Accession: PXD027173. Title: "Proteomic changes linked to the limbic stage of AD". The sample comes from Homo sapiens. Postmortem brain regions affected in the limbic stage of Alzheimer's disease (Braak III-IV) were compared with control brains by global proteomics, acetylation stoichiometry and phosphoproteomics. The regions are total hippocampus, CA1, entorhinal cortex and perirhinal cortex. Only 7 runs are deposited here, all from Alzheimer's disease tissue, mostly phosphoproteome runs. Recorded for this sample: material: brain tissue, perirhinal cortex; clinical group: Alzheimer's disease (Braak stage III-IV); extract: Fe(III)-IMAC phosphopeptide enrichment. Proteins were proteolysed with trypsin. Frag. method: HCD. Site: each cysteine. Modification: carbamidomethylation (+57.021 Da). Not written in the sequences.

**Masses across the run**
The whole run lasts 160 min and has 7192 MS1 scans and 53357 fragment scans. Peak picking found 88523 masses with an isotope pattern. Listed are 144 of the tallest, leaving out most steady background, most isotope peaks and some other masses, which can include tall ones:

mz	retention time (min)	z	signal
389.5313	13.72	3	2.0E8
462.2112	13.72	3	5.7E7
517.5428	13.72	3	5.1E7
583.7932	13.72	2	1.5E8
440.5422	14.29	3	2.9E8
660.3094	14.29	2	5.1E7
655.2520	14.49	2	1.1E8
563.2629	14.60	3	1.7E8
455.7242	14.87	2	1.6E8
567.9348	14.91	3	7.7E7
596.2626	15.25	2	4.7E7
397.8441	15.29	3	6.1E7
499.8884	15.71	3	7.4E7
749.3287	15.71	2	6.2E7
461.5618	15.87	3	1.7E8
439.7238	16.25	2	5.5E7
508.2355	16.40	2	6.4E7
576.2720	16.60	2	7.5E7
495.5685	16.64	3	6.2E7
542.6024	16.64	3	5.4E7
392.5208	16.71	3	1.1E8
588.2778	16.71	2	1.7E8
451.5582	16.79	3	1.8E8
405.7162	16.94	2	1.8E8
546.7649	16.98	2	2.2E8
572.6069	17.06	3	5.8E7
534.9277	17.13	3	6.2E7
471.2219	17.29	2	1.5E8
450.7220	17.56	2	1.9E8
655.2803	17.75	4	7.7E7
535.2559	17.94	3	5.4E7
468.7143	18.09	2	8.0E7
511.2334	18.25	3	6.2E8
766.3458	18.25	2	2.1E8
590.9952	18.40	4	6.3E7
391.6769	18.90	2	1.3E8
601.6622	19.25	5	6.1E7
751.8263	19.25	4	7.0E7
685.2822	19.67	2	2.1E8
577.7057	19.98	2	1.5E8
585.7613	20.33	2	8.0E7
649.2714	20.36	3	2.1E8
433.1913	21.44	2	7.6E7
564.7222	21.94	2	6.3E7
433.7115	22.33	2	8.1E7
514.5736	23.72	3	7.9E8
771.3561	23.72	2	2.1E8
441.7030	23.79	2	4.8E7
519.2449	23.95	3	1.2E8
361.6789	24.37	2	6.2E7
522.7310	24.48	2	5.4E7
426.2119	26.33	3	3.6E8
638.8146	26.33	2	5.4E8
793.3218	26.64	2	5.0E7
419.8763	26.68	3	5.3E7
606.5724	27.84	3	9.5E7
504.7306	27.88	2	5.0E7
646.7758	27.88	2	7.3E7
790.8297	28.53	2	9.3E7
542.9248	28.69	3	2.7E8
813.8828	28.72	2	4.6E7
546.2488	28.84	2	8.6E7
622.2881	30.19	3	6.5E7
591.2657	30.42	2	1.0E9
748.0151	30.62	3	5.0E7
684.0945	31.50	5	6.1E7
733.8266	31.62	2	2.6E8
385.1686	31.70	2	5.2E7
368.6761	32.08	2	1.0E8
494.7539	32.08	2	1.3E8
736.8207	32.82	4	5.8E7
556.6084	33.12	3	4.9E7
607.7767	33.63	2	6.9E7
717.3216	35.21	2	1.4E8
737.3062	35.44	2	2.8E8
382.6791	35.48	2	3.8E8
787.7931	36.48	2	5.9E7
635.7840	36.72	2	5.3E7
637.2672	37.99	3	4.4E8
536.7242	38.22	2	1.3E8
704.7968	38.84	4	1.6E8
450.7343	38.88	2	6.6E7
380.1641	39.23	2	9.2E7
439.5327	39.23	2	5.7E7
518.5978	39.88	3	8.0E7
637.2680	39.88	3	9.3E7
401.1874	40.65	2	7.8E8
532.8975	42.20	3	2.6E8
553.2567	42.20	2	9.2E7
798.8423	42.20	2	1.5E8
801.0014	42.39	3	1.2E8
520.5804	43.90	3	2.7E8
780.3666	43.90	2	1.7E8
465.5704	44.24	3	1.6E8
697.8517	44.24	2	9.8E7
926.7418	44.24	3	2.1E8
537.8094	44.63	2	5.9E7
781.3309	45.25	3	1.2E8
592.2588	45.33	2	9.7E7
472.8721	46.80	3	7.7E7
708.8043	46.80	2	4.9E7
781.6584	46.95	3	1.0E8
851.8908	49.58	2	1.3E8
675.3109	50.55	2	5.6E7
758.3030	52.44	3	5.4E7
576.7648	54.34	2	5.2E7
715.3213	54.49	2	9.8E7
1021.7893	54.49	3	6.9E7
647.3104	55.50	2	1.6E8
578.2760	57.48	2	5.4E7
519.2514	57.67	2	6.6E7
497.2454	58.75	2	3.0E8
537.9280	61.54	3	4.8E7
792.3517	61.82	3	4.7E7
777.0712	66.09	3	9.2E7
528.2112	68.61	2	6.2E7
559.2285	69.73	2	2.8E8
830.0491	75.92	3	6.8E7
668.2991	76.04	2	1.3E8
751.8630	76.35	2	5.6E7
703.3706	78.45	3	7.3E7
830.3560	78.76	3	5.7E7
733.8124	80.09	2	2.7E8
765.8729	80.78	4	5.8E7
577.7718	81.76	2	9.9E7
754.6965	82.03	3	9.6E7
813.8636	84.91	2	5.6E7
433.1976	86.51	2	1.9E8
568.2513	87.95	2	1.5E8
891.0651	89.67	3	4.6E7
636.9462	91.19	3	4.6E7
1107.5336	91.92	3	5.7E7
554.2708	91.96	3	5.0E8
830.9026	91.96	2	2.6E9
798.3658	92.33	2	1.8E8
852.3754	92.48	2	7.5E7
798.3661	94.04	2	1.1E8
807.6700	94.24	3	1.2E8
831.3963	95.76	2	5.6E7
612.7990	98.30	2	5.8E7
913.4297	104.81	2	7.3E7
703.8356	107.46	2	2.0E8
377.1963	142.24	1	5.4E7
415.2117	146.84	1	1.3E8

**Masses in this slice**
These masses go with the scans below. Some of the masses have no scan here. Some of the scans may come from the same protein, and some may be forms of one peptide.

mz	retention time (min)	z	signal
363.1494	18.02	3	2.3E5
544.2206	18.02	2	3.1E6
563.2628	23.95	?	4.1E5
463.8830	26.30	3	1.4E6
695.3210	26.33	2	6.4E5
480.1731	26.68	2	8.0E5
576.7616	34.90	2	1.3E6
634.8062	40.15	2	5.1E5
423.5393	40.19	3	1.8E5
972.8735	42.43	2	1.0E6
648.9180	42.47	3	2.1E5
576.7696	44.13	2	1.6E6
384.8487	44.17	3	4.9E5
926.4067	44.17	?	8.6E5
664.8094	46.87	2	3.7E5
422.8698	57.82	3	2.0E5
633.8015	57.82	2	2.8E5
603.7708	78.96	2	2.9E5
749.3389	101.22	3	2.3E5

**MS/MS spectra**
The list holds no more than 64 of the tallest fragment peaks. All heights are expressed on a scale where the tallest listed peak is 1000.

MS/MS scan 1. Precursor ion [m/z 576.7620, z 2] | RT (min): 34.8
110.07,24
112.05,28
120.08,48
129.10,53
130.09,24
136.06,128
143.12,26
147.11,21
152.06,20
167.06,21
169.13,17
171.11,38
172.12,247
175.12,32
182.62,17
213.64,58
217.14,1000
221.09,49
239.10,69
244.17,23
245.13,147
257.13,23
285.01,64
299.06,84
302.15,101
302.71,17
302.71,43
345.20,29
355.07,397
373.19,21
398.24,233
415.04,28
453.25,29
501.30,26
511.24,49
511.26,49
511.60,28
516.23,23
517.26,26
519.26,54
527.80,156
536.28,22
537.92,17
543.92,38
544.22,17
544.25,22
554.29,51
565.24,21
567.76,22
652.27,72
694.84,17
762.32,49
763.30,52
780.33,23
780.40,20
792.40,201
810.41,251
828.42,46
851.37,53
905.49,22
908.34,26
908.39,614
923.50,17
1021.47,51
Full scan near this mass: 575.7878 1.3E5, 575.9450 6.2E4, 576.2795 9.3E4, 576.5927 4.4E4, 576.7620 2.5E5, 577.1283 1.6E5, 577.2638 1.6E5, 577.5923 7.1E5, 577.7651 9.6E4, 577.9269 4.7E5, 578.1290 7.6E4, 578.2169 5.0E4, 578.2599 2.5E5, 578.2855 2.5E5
Putative peptide: MIGAQSS(+79.97)PGPK (confidence 98%)
Protein: Triple functional domain protein (TRIO, O75962)
Explained peaks: {"129.10": "y(1)-H2O", "130.09": "y(1)-NH3", "143.12": "internal IG-CO", "147.11": "y(1)", "171.11": "internal IG", "217.14": "a(2)", "244.17": "y(2)", "245.13": "b(2)", "257.13": "internal GAQ", "302.15": "b(3)", "345.20": "a(4)", "373.19": "b(4)", "398.24": "y(4)", "511.24": "y(10)²⁺", "554.29": "y(6)-H3PO4", "565.24": "y(5)", "567.76": "precursor-H2O²⁺", "652.27": "y(6)", "762.32": "y(7)-H2O", "763.30": "y(7)-NH3", "780.33": "y(7)", "810.41": "y(9)-H3PO4", "851.37": "y(8)", "908.39": "y(9)", "923.50": "y(10)-H3PO4", "1021.47": "y(10)"}

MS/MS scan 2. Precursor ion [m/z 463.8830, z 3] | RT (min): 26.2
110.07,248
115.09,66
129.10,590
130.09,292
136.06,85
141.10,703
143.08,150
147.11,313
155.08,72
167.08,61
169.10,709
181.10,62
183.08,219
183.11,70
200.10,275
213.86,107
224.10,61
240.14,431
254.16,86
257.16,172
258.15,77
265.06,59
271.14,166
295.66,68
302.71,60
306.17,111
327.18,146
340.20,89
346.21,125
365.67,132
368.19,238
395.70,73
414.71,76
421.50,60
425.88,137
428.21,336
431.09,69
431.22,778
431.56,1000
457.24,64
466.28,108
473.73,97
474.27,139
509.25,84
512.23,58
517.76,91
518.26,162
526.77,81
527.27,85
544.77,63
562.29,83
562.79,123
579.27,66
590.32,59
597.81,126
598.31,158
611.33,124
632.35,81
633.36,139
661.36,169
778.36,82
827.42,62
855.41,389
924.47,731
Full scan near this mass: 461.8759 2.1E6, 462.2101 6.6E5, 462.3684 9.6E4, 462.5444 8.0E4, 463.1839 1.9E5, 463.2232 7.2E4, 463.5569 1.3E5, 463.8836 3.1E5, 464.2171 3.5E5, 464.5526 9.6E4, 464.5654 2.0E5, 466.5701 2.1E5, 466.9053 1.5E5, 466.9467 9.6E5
Putative peptide: PAAQPS(+79.97)FHQAQK (confidence 99%)
Protein: BAG family molecular chaperone regulator 3 (BAG3, O95817)
Explained peaks: {"110.07": "immonium H", "115.09": "internal AA-CO", "129.10": "y(1)-H2O", "130.09": "y(1)-NH3", "141.10": "a(2)", "143.08": "internal AA", "147.11": "y(1)", "169.10": "b(2)", "200.10": "internal AQ", "240.14": "b(3)", "257.16": "y(2)-H2O", "258.15": "y(2)-NH3", "265.06": "internal PS(+79.97)", "271.14": "internal AAQ", "306.17": "y(5)²⁺", "340.20": "a(4)", "346.21": "y(3)", "368.19": "b(4)", "431.22": "precursor-H3PO4³⁺", "431.56": "precursor-H3PO4³⁺+i", "457.24": "y(4)-NH3", "473.73": "b(9)-H3PO4²⁺", "474.27": "y(4)", "509.25": "b(10)-H3PO4²⁺", "526.77": "y(9)-H3PO4²⁺", "527.27": "y(9)-H3PO4²⁺+i", "562.29": "y(10)-H3PO4²⁺", "597.81": "y(11)-H3PO4²⁺", "598.31": "y(11)-H3PO4²⁺+i", "611.33": "y(5)", "827.42": "y(7)-H3PO4", "924.47": "y(8)-H3PO4"}

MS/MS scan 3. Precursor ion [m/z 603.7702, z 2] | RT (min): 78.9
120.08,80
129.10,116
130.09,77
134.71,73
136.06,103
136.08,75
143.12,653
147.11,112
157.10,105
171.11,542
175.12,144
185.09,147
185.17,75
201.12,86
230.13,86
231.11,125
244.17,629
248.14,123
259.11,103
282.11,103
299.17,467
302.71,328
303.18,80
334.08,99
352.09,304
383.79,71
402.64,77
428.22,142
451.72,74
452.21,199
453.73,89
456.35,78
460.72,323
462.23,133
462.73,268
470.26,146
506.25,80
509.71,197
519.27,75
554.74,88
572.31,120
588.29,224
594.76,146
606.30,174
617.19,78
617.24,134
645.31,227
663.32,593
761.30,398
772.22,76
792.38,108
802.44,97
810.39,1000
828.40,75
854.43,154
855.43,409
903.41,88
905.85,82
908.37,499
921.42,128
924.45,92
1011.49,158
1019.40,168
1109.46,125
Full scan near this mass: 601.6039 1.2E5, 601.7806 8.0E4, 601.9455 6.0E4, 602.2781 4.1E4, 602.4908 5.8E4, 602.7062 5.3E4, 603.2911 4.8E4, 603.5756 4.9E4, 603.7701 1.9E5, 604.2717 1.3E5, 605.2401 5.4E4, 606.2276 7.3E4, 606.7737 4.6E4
Putative peptide: GLQFGSS(+79.97)FQR (confidence 98%)
Protein: Disks large-associated protein 2 (DLGAP2, Q9P1A6)
Explained peaks: {"120.08": "immonium F", "143.12": "a(2)", "171.11": "b(2)", "175.12": "y(1)", "299.17": "b(3)", "303.18": "y(2)", "509.71": "y(8)-H2O²⁺", "519.27": "y(4)-H3PO4", "606.30": "y(5)-H3PO4", "617.24": "y(4)", "663.32": "y(6)-H3PO4", "761.30": "y(6)", "810.39": "y(7)-H3PO4", "908.37": "y(7)", "1019.40": "y(8)-NH3"}

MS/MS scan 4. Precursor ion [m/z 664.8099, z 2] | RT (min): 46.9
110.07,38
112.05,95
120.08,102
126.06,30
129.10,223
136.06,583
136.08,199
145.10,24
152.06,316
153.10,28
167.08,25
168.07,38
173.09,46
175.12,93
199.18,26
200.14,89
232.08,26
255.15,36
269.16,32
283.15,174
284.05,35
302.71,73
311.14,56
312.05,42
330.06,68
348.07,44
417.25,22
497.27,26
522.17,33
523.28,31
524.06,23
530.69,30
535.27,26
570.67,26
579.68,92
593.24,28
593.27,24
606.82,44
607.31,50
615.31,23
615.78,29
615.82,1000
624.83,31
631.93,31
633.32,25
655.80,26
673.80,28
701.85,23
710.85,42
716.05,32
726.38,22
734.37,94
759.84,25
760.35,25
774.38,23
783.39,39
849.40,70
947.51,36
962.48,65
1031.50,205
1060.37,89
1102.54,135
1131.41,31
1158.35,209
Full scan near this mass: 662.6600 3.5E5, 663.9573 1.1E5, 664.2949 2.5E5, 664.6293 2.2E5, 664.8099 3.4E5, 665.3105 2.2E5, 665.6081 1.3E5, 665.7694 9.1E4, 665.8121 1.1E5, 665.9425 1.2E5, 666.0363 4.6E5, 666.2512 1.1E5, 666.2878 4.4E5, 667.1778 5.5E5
Putative peptide: KAS(+79.97)LDTSELER (confidence 99%)
Protein: Triple functional domain protein (TRIO, O75962)
Explained peaks: {"175.12": "y(1)", "200.14": "b(2)", "269.16": "b(3)-H3PO4", "417.25": "y(3)", "497.27": "b(5)-H3PO4", "615.31": "y(5)-H2O", "615.82": "precursor-H3PO4²⁺", "633.32": "y(5)", "655.80": "precursor-H2O²⁺", "734.37": "y(6)", "849.40": "y(7)", "962.48": "y(8)", "1031.50": "y(9)-H3PO4", "1102.54": "y(10)-H3PO4"}

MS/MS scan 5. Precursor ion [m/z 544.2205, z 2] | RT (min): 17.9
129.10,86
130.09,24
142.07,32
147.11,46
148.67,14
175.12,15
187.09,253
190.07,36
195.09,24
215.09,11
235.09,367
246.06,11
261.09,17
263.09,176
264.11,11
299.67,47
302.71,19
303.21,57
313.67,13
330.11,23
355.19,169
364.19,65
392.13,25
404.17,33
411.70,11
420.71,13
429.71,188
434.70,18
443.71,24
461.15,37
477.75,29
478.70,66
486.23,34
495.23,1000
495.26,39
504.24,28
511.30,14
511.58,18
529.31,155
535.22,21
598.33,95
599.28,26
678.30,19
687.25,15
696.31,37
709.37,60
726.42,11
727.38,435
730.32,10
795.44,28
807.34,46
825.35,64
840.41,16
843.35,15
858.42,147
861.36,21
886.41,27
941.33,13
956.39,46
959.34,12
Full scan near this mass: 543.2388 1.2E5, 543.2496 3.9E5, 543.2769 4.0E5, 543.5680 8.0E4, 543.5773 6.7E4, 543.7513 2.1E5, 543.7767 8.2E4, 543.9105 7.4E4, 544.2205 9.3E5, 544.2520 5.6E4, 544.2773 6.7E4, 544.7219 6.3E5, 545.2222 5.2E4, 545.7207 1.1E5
Putative peptide: MMES(+79.97)PERK (confidence 99%)
Protein: Disks large-associated protein 2 (DLGAP2, Q9P1A6)
Explained peaks: {"129.10": "y(1)-H2O", "130.09": "y(1)-NH3", "147.11": "y(1)", "235.09": "a(2)", "261.09": "internal ME", "263.09": "b(2)", "299.67": "y(5)-H3PO4²⁺", "303.21": "y(2)", "364.19": "y(6)-H3PO4²⁺", "392.13": "b(3)", "404.17": "y(6)-H2O²⁺", "429.71": "y(7)-H3PO4²⁺", "461.15": "b(4)-H3PO4", "478.70": "y(7)²⁺", "495.23": "precursor-H3PO4²⁺", "511.30": "y(4)-H2O", "529.31": "y(4)", "535.22": "precursor-H2O²⁺", "598.33": "y(5)-H3PO4", "678.30": "y(5)-H2O", "687.25": "b(6)-H3PO4", "696.31": "y(5)", "727.38": "y(6)-H3PO4", "807.34": "y(6)-H2O", "825.35": "y(6)", "843.35": "b(7)-H3PO4", "858.42": "y(7)-H3PO4", "941.33": "b(7)", "956.39": "y(7)"}

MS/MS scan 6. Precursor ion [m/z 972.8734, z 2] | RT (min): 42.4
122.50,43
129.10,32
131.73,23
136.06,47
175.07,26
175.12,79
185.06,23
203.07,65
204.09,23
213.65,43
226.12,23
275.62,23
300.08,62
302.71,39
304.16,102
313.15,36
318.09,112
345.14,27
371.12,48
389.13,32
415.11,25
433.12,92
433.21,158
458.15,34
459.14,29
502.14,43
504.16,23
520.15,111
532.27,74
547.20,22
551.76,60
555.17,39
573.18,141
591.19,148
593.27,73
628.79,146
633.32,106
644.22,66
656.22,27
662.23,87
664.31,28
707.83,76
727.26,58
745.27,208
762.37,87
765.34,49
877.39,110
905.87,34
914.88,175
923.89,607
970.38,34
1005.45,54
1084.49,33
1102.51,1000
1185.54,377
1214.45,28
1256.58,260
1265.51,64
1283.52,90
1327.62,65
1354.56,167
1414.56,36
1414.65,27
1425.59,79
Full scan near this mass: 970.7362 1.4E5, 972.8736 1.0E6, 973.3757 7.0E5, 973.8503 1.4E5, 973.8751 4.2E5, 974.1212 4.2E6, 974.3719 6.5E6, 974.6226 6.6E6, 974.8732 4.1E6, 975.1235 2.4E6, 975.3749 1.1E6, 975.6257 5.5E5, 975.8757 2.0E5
Putative peptide: DSDDSAAT(+79.97)PQDETVEER (confidence 99%)
Protein: Triple functional domain protein (TRIO, O75962)
Explained peaks: {"175.07": "a(2)", "175.12": "y(1)", "185.06": "b(2)-H2O", "203.07": "b(2)", "226.12": "internal PQ", "300.08": "b(3)-H2O", "304.16": "y(2)", "318.09": "b(3)", "345.14": "internal DSAA", "389.13": "internal DDSA", "415.11": "b(4)-H2O", "433.12": "b(4)", "433.21": "y(3)", "502.14": "b(5)-H2O", "520.15": "b(5)", "532.27": "y(4)", "551.76": "y(9)²⁺", "573.18": "b(6)-H2O", "591.19": "b(6)", "593.27": "y(10)-H3PO4²⁺", "628.79": "y(11)-H3PO4²⁺", "633.32": "y(5)", "644.22": "b(7)-H2O", "662.23": "b(7)", "664.31": "y(12)-H3PO4²⁺", "707.83": "y(13)-H3PO4²⁺", "745.27": "b(8)-H3PO4", "762.37": "y(6)", "765.34": "y(14)-H3PO4²⁺", "877.39": "y(7)", "923.89": "precursor-H3PO4²⁺", "970.38": "b(10)-H3PO4", "1005.45": "y(8)", "1084.49": "y(9)-H2O", "1102.51": "y(9)", "1185.54": "y(10)-H3PO4", "1214.45": "b(12)-H3PO4", "1256.58": "y(11)-H3PO4", "1265.51": "y(10)-H2O", "1283.52": "y(10)", "1327.62": "y(12)-H3PO4", "1354.56": "y(11)", "1414.56": "b(14)-H3PO4", "1414.65": "y(13)-H3PO4", "1425.59": "y(12)"}

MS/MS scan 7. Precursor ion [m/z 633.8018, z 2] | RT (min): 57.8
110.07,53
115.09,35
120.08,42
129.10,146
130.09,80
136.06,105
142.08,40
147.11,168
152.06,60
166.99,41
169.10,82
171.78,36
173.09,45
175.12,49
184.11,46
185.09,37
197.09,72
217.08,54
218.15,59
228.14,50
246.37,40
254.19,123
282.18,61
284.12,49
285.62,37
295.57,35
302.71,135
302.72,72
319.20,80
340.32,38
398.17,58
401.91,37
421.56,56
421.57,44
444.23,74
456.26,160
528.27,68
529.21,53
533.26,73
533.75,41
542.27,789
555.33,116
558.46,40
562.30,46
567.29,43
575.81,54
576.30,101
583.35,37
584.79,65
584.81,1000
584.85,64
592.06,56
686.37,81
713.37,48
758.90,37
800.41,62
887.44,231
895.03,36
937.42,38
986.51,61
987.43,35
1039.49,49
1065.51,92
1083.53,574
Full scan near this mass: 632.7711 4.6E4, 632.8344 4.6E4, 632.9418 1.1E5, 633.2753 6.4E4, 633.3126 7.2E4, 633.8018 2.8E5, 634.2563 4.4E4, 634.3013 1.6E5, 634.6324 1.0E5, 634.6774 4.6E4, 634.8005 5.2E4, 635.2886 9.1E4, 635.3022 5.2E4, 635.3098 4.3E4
Putative peptide: LS(+79.97)VSNMVHTAK (confidence 99%)
Protein: Rab3 GTPase-activating protein catalytic subunit (RAB3GAP1, Q15042)
Explained peaks: {"110.07": "immonium H", "129.10": "y(1)-H2O", "130.09": "y(1)-NH3", "147.11": "y(1)", "218.15": "y(2)", "282.18": "b(3)-H3PO4", "319.20": "y(3)", "444.23": "y(8)²⁺", "456.26": "y(4)", "528.27": "y(10)-H3PO4²⁺", "555.33": "y(5)", "584.81": "precursor-H3PO4²⁺", "686.37": "y(6)", "713.37": "b(7)-H3PO4", "800.41": "y(7)", "887.44": "y(8)", "986.51": "y(9)"}

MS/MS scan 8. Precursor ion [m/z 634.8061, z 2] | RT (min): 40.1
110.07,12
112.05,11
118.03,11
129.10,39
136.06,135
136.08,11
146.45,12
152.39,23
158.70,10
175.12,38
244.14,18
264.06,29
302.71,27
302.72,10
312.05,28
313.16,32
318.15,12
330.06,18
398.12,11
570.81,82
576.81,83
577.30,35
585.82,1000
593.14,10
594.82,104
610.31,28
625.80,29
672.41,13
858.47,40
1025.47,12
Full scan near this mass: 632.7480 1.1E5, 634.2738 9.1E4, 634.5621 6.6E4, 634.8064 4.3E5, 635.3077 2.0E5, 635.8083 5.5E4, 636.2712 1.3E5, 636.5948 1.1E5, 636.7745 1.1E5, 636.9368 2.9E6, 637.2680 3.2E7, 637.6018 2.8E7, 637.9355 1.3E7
Putative peptide: RSS(+79.97)GELSSPLR (confidence 90%)
Protein: Scavenger receptor class F member 1 (SCARF1, Q14162)
Explained peaks: {"175.12": "y(1)", "244.14": "b(2)", "313.16": "b(3)-H3PO4", "585.82": "precursor-H3PO4²⁺", "625.80": "precursor-H2O²⁺", "672.41": "y(6)", "858.47": "y(8)", "1025.47": "y(9)"}

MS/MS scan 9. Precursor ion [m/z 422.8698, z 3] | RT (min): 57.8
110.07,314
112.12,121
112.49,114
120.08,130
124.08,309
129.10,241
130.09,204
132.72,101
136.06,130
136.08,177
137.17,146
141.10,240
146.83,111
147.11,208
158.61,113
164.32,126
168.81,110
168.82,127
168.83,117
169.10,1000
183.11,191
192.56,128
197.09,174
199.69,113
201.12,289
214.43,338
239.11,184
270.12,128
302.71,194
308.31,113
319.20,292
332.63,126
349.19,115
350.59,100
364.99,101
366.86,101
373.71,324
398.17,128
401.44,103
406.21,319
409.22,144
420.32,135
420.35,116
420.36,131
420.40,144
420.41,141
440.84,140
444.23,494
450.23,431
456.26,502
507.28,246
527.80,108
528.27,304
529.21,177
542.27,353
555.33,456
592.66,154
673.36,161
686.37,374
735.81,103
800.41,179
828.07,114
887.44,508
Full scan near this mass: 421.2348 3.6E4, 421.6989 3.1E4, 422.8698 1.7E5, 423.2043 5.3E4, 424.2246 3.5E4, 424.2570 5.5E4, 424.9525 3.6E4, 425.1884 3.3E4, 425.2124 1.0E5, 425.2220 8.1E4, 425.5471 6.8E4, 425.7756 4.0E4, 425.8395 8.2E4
The same neutral mass as scan 7, in a different charge state and at about the same time. Recurring here: scan 7's y(1), y(3), y(4), y(5), y(6), y(7), y(8) and y(8)²⁺.
Putative peptide: LS(+79.97)VSNMVHTAK (confidence 99%)
Protein: Rab3 GTPase-activating protein catalytic subunit (RAB3GAP1, Q15042)
Explained peaks: {"110.07": "immonium H", "129.10": "y(1)-H2O", "130.09": "y(1)-NH3", "147.11": "y(1)", "183.11": "b(2)-H3PO4", "201.12": "y(2)-NH3", "319.20": "y(3)", "409.22": "internal VHTA", "444.23": "y(8)²⁺", "456.26": "y(4)", "528.27": "y(10)-H3PO4²⁺", "555.33": "y(5)", "686.37": "y(6)", "800.41": "y(7)", "887.44": "y(8)"}

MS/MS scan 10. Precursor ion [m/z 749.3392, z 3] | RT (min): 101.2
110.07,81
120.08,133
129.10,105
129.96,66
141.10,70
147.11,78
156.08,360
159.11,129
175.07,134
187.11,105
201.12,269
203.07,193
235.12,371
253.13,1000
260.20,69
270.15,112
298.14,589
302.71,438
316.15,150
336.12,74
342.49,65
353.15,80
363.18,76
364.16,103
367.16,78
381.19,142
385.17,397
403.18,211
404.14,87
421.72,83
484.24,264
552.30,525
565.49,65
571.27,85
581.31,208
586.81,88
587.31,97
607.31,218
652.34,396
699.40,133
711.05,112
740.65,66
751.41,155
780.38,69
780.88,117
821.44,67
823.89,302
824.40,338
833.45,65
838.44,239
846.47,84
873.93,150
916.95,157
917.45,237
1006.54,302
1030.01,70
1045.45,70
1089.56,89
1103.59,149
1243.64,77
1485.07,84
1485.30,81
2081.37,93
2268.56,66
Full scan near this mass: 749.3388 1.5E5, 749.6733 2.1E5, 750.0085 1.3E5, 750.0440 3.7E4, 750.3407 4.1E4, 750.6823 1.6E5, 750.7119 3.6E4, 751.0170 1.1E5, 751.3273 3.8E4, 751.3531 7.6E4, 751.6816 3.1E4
Putative peptide: DSLSVSSNDAS(+79.97)PPASVASLQPH (confidence 95%)
Protein: Triple functional domain protein (TRIO, O75962)
Explained peaks: {"110.07": "immonium H", "156.08": "y(1)", "159.11": "internal SV-CO", "175.07": "a(2)", "187.11": "internal SV", "201.12": "internal SL", "203.07": "b(2)", "235.12": "y(2)-H2O", "253.13": "y(2)", "298.14": "b(3)-H2O", "316.15": "b(3)", "363.18": "y(3)-H2O", "364.16": "y(3)-NH3", "381.19": "y(3)", "385.17": "b(4)-H2O", "403.18": "b(4)", "404.14": "internal SSND", "484.24": "b(5)-H2O", "552.30": "y(11)²⁺", "571.27": "b(6)-H2O", "581.31": "y(5)", "586.81": "y(12)-H3PO4²⁺", "587.31": "y(12)-H3PO4²⁺+i", "652.34": "y(6)", "751.41": "y(7)", "780.38": "y(16)-H3PO4²⁺", "780.88": "y(16)-H3PO4²⁺+i", "823.89": "y(17)-H3PO4²⁺", "824.40": "y(17)-H3PO4²⁺+i", "838.44": "y(8)", "916.95": "y(19)-H3PO4²⁺", "917.45": "y(19)-H3PO4²⁺+i", "1006.54": "y(10)", "1045.45": "b(11)-H3PO4", "1103.59": "y(11)", "1243.64": "y(13)-H3PO4"}

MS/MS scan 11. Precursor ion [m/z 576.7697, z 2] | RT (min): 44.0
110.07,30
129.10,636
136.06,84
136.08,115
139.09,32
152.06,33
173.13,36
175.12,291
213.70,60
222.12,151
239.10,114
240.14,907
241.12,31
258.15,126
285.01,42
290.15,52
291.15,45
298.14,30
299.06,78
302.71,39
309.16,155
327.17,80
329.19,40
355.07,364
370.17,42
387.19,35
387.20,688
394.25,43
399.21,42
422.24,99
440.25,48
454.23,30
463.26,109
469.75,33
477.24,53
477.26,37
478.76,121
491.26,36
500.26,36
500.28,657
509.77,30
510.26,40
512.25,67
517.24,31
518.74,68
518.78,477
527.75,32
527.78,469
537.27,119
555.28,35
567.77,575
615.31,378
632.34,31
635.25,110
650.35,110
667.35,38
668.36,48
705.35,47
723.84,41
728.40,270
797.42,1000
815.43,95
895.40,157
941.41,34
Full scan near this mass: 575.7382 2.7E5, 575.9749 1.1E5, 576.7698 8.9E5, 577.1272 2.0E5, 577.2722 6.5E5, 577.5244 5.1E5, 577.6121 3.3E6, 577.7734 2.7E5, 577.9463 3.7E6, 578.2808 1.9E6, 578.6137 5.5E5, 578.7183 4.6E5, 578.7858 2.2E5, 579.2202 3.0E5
Putative peptide: EKS(+79.97)LDLPDR (confidence 99%)
Protein: Disks large-associated protein 2 (DLGAP2, Q9P1A6)
Explained peaks: {"175.12": "y(1)", "240.14": "b(2)-H2O", "241.12": "b(2)-NH3", "258.15": "b(2)", "290.15": "y(2)", "327.17": "b(3)-H3PO4", "370.17": "y(3)-NH3", "387.20": "y(3)", "399.21": "y(7)-H3PO4²⁺", "440.25": "b(4)-H3PO4", "463.26": "y(8)-H3PO4²⁺", "500.28": "y(4)", "512.25": "y(8)²⁺", "527.78": "precursor-H3PO4²⁺", "555.28": "b(5)-H3PO4", "567.77": "precursor-H2O²⁺", "615.31": "y(5)", "635.25": "b(5)-H2O", "668.36": "b(6)-H3PO4", "728.40": "y(6)", "797.42": "y(7)-H3PO4", "895.40": "y(7)"}

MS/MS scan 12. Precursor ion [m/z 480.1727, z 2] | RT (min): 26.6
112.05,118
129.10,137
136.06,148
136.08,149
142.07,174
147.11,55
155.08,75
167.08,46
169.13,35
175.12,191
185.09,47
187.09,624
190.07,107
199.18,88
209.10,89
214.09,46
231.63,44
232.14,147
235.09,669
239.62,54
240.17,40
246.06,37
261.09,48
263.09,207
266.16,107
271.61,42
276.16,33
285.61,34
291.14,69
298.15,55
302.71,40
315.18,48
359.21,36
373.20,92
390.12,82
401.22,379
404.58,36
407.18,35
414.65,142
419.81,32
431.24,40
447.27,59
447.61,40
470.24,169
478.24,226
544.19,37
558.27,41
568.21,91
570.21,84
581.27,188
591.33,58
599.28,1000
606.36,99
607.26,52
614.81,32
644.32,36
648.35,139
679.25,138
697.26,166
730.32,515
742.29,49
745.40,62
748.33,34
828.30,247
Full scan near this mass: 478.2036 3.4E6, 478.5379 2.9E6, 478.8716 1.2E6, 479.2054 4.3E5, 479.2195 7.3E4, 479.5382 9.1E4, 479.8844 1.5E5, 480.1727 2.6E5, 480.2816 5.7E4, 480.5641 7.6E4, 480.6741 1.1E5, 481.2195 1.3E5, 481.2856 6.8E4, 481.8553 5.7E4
Relative to scan 5, this peptide measures about 128.10 Da lighter. The peaks in common include that scan's b(2). Moved by the same mass: that scan's y(2) to 175.12 (y(1) here), y(4) to 401.22 (y(3) here), y(5) to 568.21 (y(4) here), y(6) to 697.26 (y(5) here), y(7) to 828.30 (y(6) here).
Putative peptide: MMES(+79.97)PER (confidence 99%)
Protein: Disks large-associated protein 2 (DLGAP2, Q9P1A6)
Explained peaks: {"175.12": "y(1)", "235.09": "a(2)", "261.09": "internal ME", "263.09": "b(2)", "401.22": "y(3)", "414.65": "y(6)²⁺", "470.24": "y(4)-H3PO4", "568.21": "y(4)", "599.28": "y(5)-H3PO4", "679.25": "y(5)-H2O", "697.26": "y(5)", "730.32": "y(6)-H3PO4", "828.30": "y(6)"}

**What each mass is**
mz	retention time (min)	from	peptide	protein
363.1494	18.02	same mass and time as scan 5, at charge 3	MMES(+79.97)PERK	DLGAP2
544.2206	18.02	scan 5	MMES(+79.97)PERK	DLGAP2
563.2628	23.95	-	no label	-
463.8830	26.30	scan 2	PAAQPS(+79.97)FHQAQK	BAG3
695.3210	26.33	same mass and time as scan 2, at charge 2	PAAQPS(+79.97)FHQAQK	BAG3
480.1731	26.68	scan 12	MMES(+79.97)PER	DLGAP2
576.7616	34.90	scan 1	MIGAQSS(+79.97)PGPK	TRIO
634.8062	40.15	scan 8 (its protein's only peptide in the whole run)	RSS(+79.97)GELSSPLR	SCARF1 (rests on one peptide)
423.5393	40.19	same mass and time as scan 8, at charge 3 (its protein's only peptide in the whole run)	RSS(+79.97)GELSSPLR	SCARF1 (rests on one peptide)
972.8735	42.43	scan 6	DSDDSAAT(+79.97)PQDETVEER	TRIO
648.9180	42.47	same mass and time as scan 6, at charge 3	DSDDSAAT(+79.97)PQDETVEER	TRIO
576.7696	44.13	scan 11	EKS(+79.97)LDLPDR	DLGAP2
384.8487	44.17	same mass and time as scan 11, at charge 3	EKS(+79.97)LDLPDR	DLGAP2
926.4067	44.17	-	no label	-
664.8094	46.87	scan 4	KAS(+79.97)LDTSELER	TRIO
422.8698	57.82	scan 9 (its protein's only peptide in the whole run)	LS(+79.97)VSNMVHTAK	RAB3GAP1 (rests on one peptide)
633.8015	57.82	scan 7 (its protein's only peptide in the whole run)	LS(+79.97)VSNMVHTAK	RAB3GAP1 (rests on one peptide)
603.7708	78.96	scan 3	GLQFGSS(+79.97)FQR	DLGAP2
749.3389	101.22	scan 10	DSLSVSSNDAS(+79.97)PPASVASLQPH	TRIO

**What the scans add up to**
- Scans 1, 4, 6 and 10: 4 peptides of Triple functional domain protein (TRIO, O75962). These scans cover residues 1735-1767, 1817-1833 and 2120-2130 of its 3097 residues.
- Scans 3, 5, 11 and 12: 4 peptides of Disks large-associated protein 2 (DLGAP2, Q9P1A6). These scans cover residues 795-804, 975-982 and 1005-1013 of its 1054 residues.